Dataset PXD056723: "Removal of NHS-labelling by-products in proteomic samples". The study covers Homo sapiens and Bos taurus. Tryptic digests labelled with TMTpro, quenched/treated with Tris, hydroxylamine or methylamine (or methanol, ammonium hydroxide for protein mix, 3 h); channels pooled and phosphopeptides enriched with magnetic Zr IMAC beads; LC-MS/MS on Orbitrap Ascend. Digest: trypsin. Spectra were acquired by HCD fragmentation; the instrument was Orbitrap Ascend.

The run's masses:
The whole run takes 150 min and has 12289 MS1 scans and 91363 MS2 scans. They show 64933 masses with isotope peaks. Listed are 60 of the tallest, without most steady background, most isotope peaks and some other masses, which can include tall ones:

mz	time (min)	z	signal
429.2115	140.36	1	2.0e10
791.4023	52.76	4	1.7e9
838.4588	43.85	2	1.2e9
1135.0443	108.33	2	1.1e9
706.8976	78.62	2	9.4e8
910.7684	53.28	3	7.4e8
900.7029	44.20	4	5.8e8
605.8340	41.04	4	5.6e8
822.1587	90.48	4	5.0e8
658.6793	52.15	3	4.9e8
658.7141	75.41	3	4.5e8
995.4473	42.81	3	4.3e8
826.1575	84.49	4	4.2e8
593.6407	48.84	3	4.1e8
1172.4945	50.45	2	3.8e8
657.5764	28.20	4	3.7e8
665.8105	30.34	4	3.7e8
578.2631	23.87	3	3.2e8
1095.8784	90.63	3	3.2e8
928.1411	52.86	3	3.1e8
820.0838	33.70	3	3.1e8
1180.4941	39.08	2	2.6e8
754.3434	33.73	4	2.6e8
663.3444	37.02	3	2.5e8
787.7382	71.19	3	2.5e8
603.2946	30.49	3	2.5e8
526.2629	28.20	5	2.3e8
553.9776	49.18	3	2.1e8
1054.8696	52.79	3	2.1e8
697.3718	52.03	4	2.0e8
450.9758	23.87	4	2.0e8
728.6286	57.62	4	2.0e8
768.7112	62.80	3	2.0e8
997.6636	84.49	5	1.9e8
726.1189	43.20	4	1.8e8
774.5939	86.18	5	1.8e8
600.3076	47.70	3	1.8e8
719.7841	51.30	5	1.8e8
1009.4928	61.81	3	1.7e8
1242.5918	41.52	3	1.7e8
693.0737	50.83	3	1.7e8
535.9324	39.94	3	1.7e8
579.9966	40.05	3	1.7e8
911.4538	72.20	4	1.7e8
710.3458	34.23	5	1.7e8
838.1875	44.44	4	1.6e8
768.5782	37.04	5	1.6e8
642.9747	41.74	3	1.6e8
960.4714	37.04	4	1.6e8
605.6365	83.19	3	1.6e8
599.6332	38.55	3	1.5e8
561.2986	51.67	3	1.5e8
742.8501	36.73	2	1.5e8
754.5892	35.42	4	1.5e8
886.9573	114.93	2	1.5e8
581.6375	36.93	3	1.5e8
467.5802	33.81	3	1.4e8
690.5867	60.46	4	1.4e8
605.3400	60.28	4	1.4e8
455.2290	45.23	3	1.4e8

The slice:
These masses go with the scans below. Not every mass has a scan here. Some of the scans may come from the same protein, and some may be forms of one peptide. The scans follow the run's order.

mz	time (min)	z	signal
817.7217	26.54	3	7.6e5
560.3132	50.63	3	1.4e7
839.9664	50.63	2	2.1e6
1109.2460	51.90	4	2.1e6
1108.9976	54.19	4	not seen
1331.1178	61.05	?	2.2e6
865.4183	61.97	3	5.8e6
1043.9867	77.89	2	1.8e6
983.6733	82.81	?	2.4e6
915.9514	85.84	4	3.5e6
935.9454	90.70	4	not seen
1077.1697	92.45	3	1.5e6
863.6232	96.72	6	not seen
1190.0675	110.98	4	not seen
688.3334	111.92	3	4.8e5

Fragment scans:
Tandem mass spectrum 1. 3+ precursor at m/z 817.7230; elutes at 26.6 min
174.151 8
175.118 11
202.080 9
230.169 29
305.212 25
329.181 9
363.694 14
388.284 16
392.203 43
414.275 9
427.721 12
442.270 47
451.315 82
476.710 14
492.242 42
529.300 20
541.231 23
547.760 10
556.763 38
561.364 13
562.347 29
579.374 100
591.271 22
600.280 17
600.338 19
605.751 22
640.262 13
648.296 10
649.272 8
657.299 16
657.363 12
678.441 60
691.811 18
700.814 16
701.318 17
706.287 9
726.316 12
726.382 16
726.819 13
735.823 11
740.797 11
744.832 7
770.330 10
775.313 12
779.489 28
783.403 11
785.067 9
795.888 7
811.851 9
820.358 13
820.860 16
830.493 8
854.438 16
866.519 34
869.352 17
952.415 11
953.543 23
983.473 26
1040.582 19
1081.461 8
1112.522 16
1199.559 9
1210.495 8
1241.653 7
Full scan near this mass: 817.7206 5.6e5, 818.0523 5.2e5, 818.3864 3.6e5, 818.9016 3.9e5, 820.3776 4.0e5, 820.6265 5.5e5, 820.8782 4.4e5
Match: (tmtpro)-HSAGS(ph)GAEESNSSSTVQK(tmtpro) (prob. 99%)
From: UPF0688 protein C1orf174 (C1orf174, Q8IYL3)
Assignments: 202.080 [int. SN]; 305.212 [intact tag]; 329.181 [b4²⁺]; 363.694 [b5-H3PO4²⁺]; 392.203 [b6-H3PO4²⁺]; 414.275 [a1]; 427.721 [b7-H3PO4²⁺]; 442.270 [b1]; 451.315 [y1]; 476.710 [b7²⁺]; 492.242 [b8-H3PO4²⁺]; 529.300 [b2]; 541.231 [b8²⁺]; 556.763 [b9-H3PO4²⁺]; 561.364 [y2-H2O]; 562.347 [y2-NH3]; 579.374 [y2]; 600.280 [b10-H3PO4²⁺]; 600.338 [b3]; 605.751 [b9²⁺]; 640.262 [b10-H2O²⁺]; 649.272 [b10²⁺]; 657.299 [b11-H3PO4²⁺]; 657.363 [b4]; 678.441 [y3]; 700.814 [b12-H3PO4²⁺]; 701.318 [b12-H3PO4²⁺ M+1]; 706.287 [b11²⁺]; 726.382 [b5-H3PO4]; 740.797 [b12-H2O²⁺]; 779.489 [y4]; 783.403 [b6-H3PO4]; 785.067 [precursor-H3PO4³⁺]; 854.438 [b7-H3PO4]; 866.519 [y5]; 952.415 [b7]; 953.543 [y6]; 983.473 [b8-H3PO4]; 1040.582 [y7]; 1081.461 [b8]; 1112.522 [b9-H3PO4]; 1199.559 [b10-H3PO4]; 1210.495 [b9]; 1241.653 [y9]

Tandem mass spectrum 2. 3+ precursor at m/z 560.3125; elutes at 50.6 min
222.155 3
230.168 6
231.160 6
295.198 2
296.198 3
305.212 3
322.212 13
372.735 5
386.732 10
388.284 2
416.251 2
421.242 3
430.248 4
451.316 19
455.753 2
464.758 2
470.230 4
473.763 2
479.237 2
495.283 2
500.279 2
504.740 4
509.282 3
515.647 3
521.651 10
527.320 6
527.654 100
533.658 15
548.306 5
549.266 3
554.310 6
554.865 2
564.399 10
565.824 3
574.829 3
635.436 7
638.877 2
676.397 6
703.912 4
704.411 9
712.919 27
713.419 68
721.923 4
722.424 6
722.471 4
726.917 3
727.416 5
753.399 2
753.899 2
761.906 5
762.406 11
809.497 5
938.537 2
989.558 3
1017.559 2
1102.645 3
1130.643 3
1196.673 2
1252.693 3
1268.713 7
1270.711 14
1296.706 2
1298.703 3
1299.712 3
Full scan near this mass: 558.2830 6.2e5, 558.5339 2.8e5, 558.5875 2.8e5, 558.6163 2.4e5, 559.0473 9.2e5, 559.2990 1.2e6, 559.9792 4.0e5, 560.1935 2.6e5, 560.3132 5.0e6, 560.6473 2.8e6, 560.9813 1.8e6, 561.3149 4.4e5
Match: (tmtpro)-RLS(ph)ESSALK(tmtpro) (prob. 99%)
From: ATPase WRNIP1 (WRNIP1, Q96S55)
Assignments: 231.160 [b1²⁺]; 305.212 [intact tag]; 322.212 [b3-H3PO4²⁺]; 386.732 [b4-H3PO4²⁺]; 430.248 [b5-H3PO4²⁺]; 451.316 [y1]; 470.230 [b5-H2O²⁺]; 473.763 [b6-H3PO4²⁺]; 479.237 [b5²⁺]; 509.282 [b7-H3PO4²⁺]; 527.654 [precursor-H3PO4³⁺]; 549.266 [b7-H2O²⁺]; 554.310 [precursor-H2O³⁺]; 564.399 [y2]; 565.824 [b8-H3PO4²⁺]; 635.436 [y3]; 722.471 [y4]; 809.497 [y5]; 938.537 [y6]; 1017.559 [b7-H3PO4]; 1130.643 [b8-H3PO4]

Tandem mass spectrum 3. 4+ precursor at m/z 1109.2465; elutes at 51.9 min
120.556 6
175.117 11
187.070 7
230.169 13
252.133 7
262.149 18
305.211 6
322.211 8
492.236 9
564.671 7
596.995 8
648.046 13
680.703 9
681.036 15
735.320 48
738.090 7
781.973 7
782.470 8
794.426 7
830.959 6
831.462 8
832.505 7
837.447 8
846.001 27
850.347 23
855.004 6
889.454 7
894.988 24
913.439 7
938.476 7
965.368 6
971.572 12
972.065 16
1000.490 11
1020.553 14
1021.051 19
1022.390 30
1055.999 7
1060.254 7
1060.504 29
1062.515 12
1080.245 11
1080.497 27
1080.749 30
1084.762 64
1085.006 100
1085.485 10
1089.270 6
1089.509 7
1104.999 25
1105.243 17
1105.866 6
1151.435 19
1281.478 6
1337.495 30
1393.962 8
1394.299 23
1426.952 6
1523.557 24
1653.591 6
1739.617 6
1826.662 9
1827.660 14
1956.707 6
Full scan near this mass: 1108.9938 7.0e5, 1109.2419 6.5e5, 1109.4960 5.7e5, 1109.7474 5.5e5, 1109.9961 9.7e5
Match: (tmtpro)-RLS(ph)ESSALK(tmtpro)QPAT(ph)PTAAESSEGEGEEGDDGGETESR with an M+1 precursor (prob. 70%); or (tmtpro)-RLSESS(ph)ALK(tmtpro)QPAT(ph)PTAAESSEGEGEEGDDGGETESR with an M+1 precursor (prob. 10%); or (tmtpro)-RLSES(ph)SALK(tmtpro)QPAT(ph)PTAAESSEGEGEEGDDGGETESR with an M+1 precursor (prob. 10%)
From: ATPase WRNIP1 (WRNIP1, Q96S55)
Assignments (best match): 175.117 [y1]; 262.149 [y2]; 305.211 [intact tag]; 322.211 [b3-H3PO4²⁺]; 492.236 [y4]; 596.995 [b10³⁺]; 735.320 [y7]; 781.973 [b9-H3PO4²⁺]; 782.470 [b9-H3PO4²⁺ M+1]; 830.959 [b9²⁺]; 831.462 [b9²⁺ M+1]; 846.001 [b10-H3PO4²⁺]; 850.347 [y8]; 894.988 [b10²⁺]; 965.368 [y9]; 1020.553 [b13-H3PO4²⁺]; 1021.051 [b13-H3PO4²⁺ M+1]; 1022.390 [y10]; 1151.435 [y11]; 1337.495 [y13]; 1523.557 [y15]; 1739.617 [y17]; 1826.662 [y18]; 1827.660 [y18 M+1]

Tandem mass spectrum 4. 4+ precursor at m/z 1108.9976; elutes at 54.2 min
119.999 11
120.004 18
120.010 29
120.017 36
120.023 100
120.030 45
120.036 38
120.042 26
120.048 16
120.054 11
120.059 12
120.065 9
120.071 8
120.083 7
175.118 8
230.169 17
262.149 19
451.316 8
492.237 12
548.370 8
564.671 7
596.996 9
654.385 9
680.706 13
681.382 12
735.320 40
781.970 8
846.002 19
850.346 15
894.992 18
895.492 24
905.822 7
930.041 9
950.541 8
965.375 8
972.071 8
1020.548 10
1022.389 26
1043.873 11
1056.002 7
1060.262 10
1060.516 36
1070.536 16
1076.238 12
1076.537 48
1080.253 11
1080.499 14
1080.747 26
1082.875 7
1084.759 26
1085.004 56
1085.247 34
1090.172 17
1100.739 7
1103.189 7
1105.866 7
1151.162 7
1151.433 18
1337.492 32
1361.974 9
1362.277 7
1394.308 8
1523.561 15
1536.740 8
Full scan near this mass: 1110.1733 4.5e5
Match: (tmtpro)-RLSES(ph)SALK(tmtpro)QPAT(ph)PTAAESSEGEGEEGDDGGETESR (prob. 25%); or (tmtpro)-RLSESS(ph)ALK(tmtpro)QPAT(ph)PTAAESSEGEGEEGDDGGETESR (prob. 25%); or (tmtpro)-RLS(ph)ESSALK(tmtpro)QPAT(ph)PTAAESSEGEGEEGDDGGETESR (prob. 15%)
From: ATPase WRNIP1 (WRNIP1, Q96S55), if the peptide is right
Assignments (best match): 175.118 [y1]; 262.149 [y2]; 492.237 [y4]; 596.996 [b10³⁺]; 735.320 [y7]; 781.970 [b9-H3PO4²⁺]; 846.002 [b10-H3PO4²⁺]; 850.346 [y8]; 894.992 [b10²⁺]; 895.492 [b10²⁺ M+1]; 930.041 [b12-H3PO4²⁺]; 965.375 [y9]; 1020.548 [b13-H3PO4²⁺]; 1022.389 [y10]; 1151.433 [y11]; 1337.492 [y13]; 1523.561 [y15]

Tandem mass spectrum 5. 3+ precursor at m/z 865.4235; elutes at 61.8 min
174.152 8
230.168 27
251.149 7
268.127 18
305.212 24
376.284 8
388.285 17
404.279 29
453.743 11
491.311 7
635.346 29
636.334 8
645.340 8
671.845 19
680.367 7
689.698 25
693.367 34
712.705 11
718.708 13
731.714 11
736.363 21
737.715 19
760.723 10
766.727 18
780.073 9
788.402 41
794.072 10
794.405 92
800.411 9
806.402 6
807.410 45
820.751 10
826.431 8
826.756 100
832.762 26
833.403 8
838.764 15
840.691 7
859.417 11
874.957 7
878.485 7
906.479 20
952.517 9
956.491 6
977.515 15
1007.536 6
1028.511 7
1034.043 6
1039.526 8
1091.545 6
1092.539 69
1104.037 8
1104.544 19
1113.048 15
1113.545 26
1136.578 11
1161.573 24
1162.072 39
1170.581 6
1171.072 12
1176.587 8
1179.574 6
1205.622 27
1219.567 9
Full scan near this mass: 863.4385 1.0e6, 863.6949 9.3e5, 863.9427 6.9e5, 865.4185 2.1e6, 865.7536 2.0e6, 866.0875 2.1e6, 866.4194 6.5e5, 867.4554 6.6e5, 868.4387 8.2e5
Match: (tmtpro)-VSSDNVADLHEK(tmtpro)YSGST(ph)P (prob. 35%); or (tmtpro)-VSSDNVADLHEK(tmtpro)YS(ph)GSTP (prob. 30%); or (tmtpro)-VSSDNVADLHEK(tmtpro)YSGS(ph)TP (prob. 30%)
From: Proteasome subunit beta type-5 (PSMB5, P28074)
Assignments (best match): 305.212 [intact tag]; 376.284 [a1]; 404.279 [b1]; 491.311 [b2]; 671.845 [b10²⁺]; 693.367 [b4]; 736.363 [b11²⁺]; 807.410 [b5]; 832.762 [precursor-H3PO4³⁺]; 859.417 [precursor-H2O³⁺]; 878.485 [a6]; 906.479 [b6]; 952.517 [b12²⁺]; 977.515 [b7]; 1034.043 [b13²⁺]; 1092.539 [b8]; 1205.622 [b9]

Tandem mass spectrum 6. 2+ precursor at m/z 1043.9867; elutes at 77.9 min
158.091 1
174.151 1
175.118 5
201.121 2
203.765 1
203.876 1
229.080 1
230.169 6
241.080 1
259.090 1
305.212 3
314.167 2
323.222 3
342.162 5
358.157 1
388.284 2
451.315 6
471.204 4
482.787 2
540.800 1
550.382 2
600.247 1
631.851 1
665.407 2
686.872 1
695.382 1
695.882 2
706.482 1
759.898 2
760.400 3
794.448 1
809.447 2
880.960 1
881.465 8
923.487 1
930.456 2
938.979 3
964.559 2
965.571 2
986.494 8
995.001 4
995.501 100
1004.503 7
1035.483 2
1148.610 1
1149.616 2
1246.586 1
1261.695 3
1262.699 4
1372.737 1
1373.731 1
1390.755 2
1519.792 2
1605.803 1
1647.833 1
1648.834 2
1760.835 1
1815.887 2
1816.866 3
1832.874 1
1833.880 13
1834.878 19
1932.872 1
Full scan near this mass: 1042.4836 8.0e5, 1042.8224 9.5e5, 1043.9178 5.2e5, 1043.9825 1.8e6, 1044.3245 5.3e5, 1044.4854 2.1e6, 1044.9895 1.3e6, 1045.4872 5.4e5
Match: (ac)-ADLEEQLS(ph)DEEK(tmtpro)VR (prob. 90%)
From: F-actin-capping protein subunit alpha-2 (CAPZA2, P47755)
Assignments: 158.091 [y1-NH3]; 175.118 [y1]; 229.080 [b2]; 305.212 [intact tag]; 314.167 [a3]; 342.162 [b3]; 471.204 [b4]; 600.247 [b5]; 695.382 [y9-H3PO4²⁺]; 695.882 [y9-H3PO4²⁺ M+1]; 706.482 [y3]; 759.898 [y10-H3PO4²⁺]; 880.960 [y12-H3PO4²⁺]; 964.559 [y5]; 965.571 [y5 M+1]; 995.001 [precursor-H3PO4²⁺]; 1035.483 [precursor-NH3²⁺]; 1148.610 [y7-H3PO4]; 1149.616 [y7-H3PO4 M+1]; 1246.586 [y7]; 1261.695 [y8-H3PO4]; 1647.833 [y11-H3PO4]

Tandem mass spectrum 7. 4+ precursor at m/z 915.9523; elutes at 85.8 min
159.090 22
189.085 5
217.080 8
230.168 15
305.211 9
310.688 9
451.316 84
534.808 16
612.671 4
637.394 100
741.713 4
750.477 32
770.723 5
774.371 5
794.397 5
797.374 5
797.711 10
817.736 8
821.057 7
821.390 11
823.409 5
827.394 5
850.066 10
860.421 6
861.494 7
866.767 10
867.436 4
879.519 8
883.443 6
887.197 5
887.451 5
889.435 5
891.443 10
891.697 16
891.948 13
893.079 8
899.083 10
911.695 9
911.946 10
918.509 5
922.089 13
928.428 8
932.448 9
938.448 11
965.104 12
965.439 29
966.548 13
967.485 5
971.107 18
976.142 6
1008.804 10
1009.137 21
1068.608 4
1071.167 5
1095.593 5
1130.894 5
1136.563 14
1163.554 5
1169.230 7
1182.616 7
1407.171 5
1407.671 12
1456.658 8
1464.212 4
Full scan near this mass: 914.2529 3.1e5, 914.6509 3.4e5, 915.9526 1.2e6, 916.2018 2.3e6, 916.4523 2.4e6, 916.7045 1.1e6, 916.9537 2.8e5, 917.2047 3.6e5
Match: (tmtpro)-K(tmtpro)SEDS(ph)LLRNSDEEESASESELWK(tmtpro) (prob. 60%); or (tmtpro)-K(tmtpro)SEDSLLRNS(ph)DEEESASESELWK(tmtpro) (prob. 35%)
From: Protein FRA10AC1 (FRA10AC1, Q70Z53)
Assignments (best match): 159.090 [Imm-W]; 189.085 [int. SE-CO]; 217.080 [int. SE]; 305.211 [intact tag]; 310.688 [y2-NH3²⁺]; 451.316 [y1]; 534.808 [b4²⁺]; 637.394 [y2]; 750.477 [y3]; 774.371 [b14³⁺]; 879.519 [y4]; 899.083 [b18³⁺]; 911.695 [precursor-NH3⁴⁺]; 911.946 [precursor-NH3⁴⁺ M+1]; 918.509 [b11-H3PO4²⁺]; 965.439 [y14²⁺]; 966.548 [y5]; 967.485 [b11²⁺]; 971.107 [b20³⁺]; 1008.804 [b21³⁺]; 1009.137 [b21³⁺ M+1]; 1068.608 [b4]; 1095.593 [y6]; 1182.616 [y7]; 1407.171 [b20-H3PO4²⁺]; 1407.671 [b20-H3PO4²⁺ M+1]

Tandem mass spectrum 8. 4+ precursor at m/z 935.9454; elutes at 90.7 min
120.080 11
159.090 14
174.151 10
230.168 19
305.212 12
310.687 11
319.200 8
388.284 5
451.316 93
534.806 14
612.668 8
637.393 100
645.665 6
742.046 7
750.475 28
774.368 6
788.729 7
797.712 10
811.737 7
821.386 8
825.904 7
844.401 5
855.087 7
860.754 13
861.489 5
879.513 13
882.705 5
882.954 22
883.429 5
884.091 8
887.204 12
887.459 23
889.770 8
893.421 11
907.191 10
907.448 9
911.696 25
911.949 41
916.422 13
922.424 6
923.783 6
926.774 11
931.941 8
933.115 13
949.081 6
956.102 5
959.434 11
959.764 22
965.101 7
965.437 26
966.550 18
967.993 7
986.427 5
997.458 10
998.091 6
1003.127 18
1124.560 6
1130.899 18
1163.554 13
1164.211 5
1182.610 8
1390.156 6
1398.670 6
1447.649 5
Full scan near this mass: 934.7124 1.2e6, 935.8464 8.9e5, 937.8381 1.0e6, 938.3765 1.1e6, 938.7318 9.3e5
Match: (tmtpro)-K(tmtpro)SEDS(ph)LLRNS(ph)DEEESASESELWK(tmtpro) (prob. 40%); or (tmtpro)-K(tmtpro)SEDSLLRNS(ph)DEEES(ph)ASESELWK(tmtpro) (prob. 20%); or (tmtpro)-K(tmtpro)SEDS(ph)LLRNSDEEES(ph)ASESELWK(tmtpro) (prob. 15%); or (tmtpro)-K(tmtpro)SEDSLLRNSDEEES(ph)AS(ph)ESELWK(tmtpro) (prob. 5%)
From: Protein FRA10AC1 (FRA10AC1, Q70Z53), if the peptide is right
Assignments (best match): 159.090 [Imm-W]; 305.212 [intact tag]; 310.687 [y2-NH3²⁺]; 319.200 [y2²⁺]; 451.316 [y1]; 534.806 [b4²⁺]; 637.393 [y2]; 750.475 [y3]; 879.513 [y4]; 966.550 [y5]; 1182.610 [y7]

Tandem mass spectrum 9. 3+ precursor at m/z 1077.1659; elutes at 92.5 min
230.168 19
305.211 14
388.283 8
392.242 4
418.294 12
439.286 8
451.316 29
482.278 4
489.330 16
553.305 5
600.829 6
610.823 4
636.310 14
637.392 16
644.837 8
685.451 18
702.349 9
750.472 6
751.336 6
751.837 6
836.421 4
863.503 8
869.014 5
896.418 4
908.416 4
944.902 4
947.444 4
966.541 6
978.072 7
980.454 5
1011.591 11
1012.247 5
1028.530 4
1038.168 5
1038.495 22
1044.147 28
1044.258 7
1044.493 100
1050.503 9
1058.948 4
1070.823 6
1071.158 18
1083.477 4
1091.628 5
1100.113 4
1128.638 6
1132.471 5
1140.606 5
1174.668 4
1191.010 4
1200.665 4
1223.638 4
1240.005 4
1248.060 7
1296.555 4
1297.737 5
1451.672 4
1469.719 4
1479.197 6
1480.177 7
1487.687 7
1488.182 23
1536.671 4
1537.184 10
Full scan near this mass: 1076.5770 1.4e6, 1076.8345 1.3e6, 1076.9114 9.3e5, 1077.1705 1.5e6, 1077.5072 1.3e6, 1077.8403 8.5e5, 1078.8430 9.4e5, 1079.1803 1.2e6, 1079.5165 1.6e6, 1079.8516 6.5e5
Match: (tmtpro)-SEDSLLRNS(ph)DEEESASESELWK(tmtpro) with an M+1 precursor (prob. 98%)
From: Protein FRA10AC1 (FRA10AC1, Q70Z53)
Assignments: 305.211 [intact tag]; 392.242 [b1]; 451.316 [y1]; 553.305 [b7²⁺]; 636.310 [b3]; 637.392 [y2]; 644.837 [b9-H3PO4²⁺]; 702.349 [b10-H3PO4²⁺]; 750.472 [y3]; 751.336 [b10²⁺]; 751.837 [b10²⁺ M+1]; 836.421 [b5]; 944.902 [b13²⁺]; 966.541 [y5]; 1058.948 [b16-NH3²⁺]; 1070.823 [precursor-H2O³⁺]; 1071.158 [precursor-NH3³⁺]; 1191.010 [b19-H3PO4²⁺]; 1240.005 [b19²⁺]; 1296.555 [b20²⁺]; 1469.719 [y10]

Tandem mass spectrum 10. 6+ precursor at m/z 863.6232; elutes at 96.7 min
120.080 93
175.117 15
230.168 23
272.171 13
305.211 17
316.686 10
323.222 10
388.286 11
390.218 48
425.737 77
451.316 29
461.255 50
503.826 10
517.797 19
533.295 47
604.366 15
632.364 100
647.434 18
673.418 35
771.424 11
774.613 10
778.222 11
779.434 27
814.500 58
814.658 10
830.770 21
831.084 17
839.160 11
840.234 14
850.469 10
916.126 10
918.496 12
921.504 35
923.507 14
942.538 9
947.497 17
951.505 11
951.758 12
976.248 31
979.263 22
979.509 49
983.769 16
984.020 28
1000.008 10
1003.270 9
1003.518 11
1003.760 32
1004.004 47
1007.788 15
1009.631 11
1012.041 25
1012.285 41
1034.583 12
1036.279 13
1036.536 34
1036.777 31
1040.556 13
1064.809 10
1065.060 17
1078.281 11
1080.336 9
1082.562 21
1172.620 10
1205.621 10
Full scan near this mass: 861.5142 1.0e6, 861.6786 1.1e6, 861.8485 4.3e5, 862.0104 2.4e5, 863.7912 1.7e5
Match: (tmtpro)-GGNVFAALIQDQS(ph)EDEEEEEEK(tmtpro)HPPK(tmtpro)PAK(tmtpro)PEK(tmtpro) (prob. 60%)
From: ATP-binding cassette sub-family F member 1 (ABCF1, A0A3Q1NB13, Bos taurus), if the peptide is right
Assignments: 120.080 [Imm-F]; 305.211 [intact tag]; 451.316 [y1]; 533.295 [b3]; 604.366 [a4]; 632.364 [b4]; 779.434 [b5]; 850.469 [b6]; 921.504 [b7]; 1034.583 [b8]

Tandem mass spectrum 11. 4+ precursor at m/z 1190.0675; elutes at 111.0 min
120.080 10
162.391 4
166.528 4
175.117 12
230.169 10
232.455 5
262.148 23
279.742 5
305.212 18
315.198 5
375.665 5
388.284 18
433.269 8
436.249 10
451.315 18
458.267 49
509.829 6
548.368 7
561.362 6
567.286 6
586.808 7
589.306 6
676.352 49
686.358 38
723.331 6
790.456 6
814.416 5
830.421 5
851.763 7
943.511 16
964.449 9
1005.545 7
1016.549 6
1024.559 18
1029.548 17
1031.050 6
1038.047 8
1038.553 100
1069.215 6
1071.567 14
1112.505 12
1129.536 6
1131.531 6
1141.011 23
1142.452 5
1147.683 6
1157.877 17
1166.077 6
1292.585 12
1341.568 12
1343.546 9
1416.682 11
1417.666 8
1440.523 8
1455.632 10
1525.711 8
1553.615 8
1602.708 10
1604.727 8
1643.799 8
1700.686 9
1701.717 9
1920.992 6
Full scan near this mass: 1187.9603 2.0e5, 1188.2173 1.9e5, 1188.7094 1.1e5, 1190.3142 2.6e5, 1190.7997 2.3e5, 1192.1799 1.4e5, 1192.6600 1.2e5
Match: (tmtpro)-QNEPGLQTEDVQK(tmtpro)PPLQMDNSVFLDDDS(ph)NQPMPVSR (prob. 99%)
From: UPF0688 protein C1orf174 (C1orf174, Q8IYL3)
Assignments: 120.080 [Imm-F]; 175.117 [y1]; 262.148 [y2]; 305.212 [intact tag]; 433.269 [b1]; 436.249 [int. PPLQ]; 458.267 [y4]; 561.362 [int. QK(tmtpro)]; 567.286 [int. PPLQM]; 589.306 [y5]; 676.352 [b3]; 686.358 [y6]; 814.416 [y7]; 830.421 [b5]; 943.511 [b6]; 1029.548 [b13-H2O²⁺]; 1038.553 [b13²⁺]; 1071.567 [b7]; 1112.505 [y10-H3PO4]; 1292.585 [y23-H3PO4²⁺]; 1341.568 [y23²⁺]; 1416.682 [b10]; 1440.523 [y12]; 1455.632 [y13-H3PO4]; 1553.615 [y13]; 1602.708 [y14-H3PO4]; 1643.799 [b12]; 1700.686 [y14]

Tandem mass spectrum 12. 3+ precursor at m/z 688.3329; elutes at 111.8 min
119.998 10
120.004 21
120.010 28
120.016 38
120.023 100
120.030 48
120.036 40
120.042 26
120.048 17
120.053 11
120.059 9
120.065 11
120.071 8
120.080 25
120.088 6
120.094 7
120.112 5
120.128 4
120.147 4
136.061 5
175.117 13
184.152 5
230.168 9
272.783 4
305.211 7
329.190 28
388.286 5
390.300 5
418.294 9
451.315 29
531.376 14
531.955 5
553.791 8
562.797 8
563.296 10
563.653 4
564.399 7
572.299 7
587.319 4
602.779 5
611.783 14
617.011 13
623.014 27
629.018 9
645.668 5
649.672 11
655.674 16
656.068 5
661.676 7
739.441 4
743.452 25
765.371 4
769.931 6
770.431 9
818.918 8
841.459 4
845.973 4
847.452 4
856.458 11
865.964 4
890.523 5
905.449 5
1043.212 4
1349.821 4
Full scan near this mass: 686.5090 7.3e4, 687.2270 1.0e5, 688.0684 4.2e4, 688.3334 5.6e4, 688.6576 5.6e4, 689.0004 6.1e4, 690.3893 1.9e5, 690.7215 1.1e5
Match: (tmtpro)-LIPDFPVARS(ph)SS(ph)PGR (prob. 35%); or (tmtpro)-LIPDFPVARSS(ph)S(ph)PGR (prob. 35%); or (tmtpro)-LIPDFPVARS(ph)S(ph)SPGR (prob. 10%)
From: ATPase WRNIP1 (WRNIP1, Q96S55), if the peptide is right
Assignments (best match): 120.080 [Imm-F]; 175.117 [y1]; 305.211 [intact tag]; 329.190 [y3]; 390.300 [a1]; 418.294 [b1]; 531.376 [b2]; 611.783 [y11-H3PO4²⁺]; 655.674 [precursor-H3PO4³⁺]; 743.452 [b4]; 818.918 [b12-H3PO4²⁺]; 890.523 [b5]

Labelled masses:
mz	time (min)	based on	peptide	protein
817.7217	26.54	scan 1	(tmtpro)-HSAGS(ph)GAEESNSSSTVQK(tmtpro)	C1orf174
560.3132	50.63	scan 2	(tmtpro)-RLS(ph)ESSALK(tmtpro)	WRNIP1
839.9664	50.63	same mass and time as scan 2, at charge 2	(tmtpro)-RLS(ph)ESSALK(tmtpro)	WRNIP1
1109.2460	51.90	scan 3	(tmtpro)-RLS(ph)ESSALK(tmtpro)QPAT(ph)PTAAESSEGEGEEGDDGGETESR with an M+1 precursor (site uncertain)	WRNIP1
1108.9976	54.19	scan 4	(tmtpro)-RLSES(ph)SALK(tmtpro)QPAT(ph)PTAAESSEGEGEEGDDGGETESR (only a guess)	WRNIP1, if the peptide is right
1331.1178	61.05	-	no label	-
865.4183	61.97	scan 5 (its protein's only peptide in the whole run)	(tmtpro)-VSSDNVADLHEK(tmtpro)YSGST(ph)P (site uncertain)	PSMB5 (rests on one peptide)
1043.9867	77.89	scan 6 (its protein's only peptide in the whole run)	(ac)-ADLEEQLS(ph)DEEK(tmtpro)VR	CAPZA2 (rests on one peptide)
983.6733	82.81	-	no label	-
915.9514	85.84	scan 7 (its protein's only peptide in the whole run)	(tmtpro)-K(tmtpro)SEDS(ph)LLRNSDEEESASESELWK(tmtpro) (site uncertain)	FRA10AC1 (rests on one peptide)
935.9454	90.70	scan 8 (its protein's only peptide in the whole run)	(tmtpro)-K(tmtpro)SEDS(ph)LLRNS(ph)DEEESASESELWK(tmtpro) (only a guess)	FRA10AC1, if the peptide is right (rests on one peptide)
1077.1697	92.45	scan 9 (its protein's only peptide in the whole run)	(tmtpro)-SEDSLLRNS(ph)DEEESASESELWK(tmtpro) with an M+1 precursor	FRA10AC1 (rests on one peptide)
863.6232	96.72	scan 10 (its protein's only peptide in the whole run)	(tmtpro)-GGNVFAALIQDQS(ph)EDEEEEEEK(tmtpro)HPPK(tmtpro)PAK(tmtpro)PEK(tmtpro) (uncertain)	ABCF1, if the peptide is right (rests on one peptide)
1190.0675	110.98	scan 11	(tmtpro)-QNEPGLQTEDVQK(tmtpro)PPLQMDNSVFLDDDS(ph)NQPMPVSR	C1orf174
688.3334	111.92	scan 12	(tmtpro)-LIPDFPVARS(ph)SS(ph)PGR (only a guess)	WRNIP1, if the peptide is right

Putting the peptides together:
- Scans 1 and 11: 2 peptides of UPF0688 protein C1orf174 (C1orf174, Q8IYL3). These scans cover residues 144-197 of its 243 residues.
- Scans 2 and 3: 2 peptides of ATPase WRNIP1 (WRNIP1, Q96S55). These scans cover residues 73-108 of its 665 residues. Scans 4 and 12 may belong here too.
- Scans 7 and 9: 2 peptides of Protein FRA10AC1 (FRA10AC1, Q70Z53). These scans cover residues 269-291 of its 315 residues. Scan 8 may belong here too.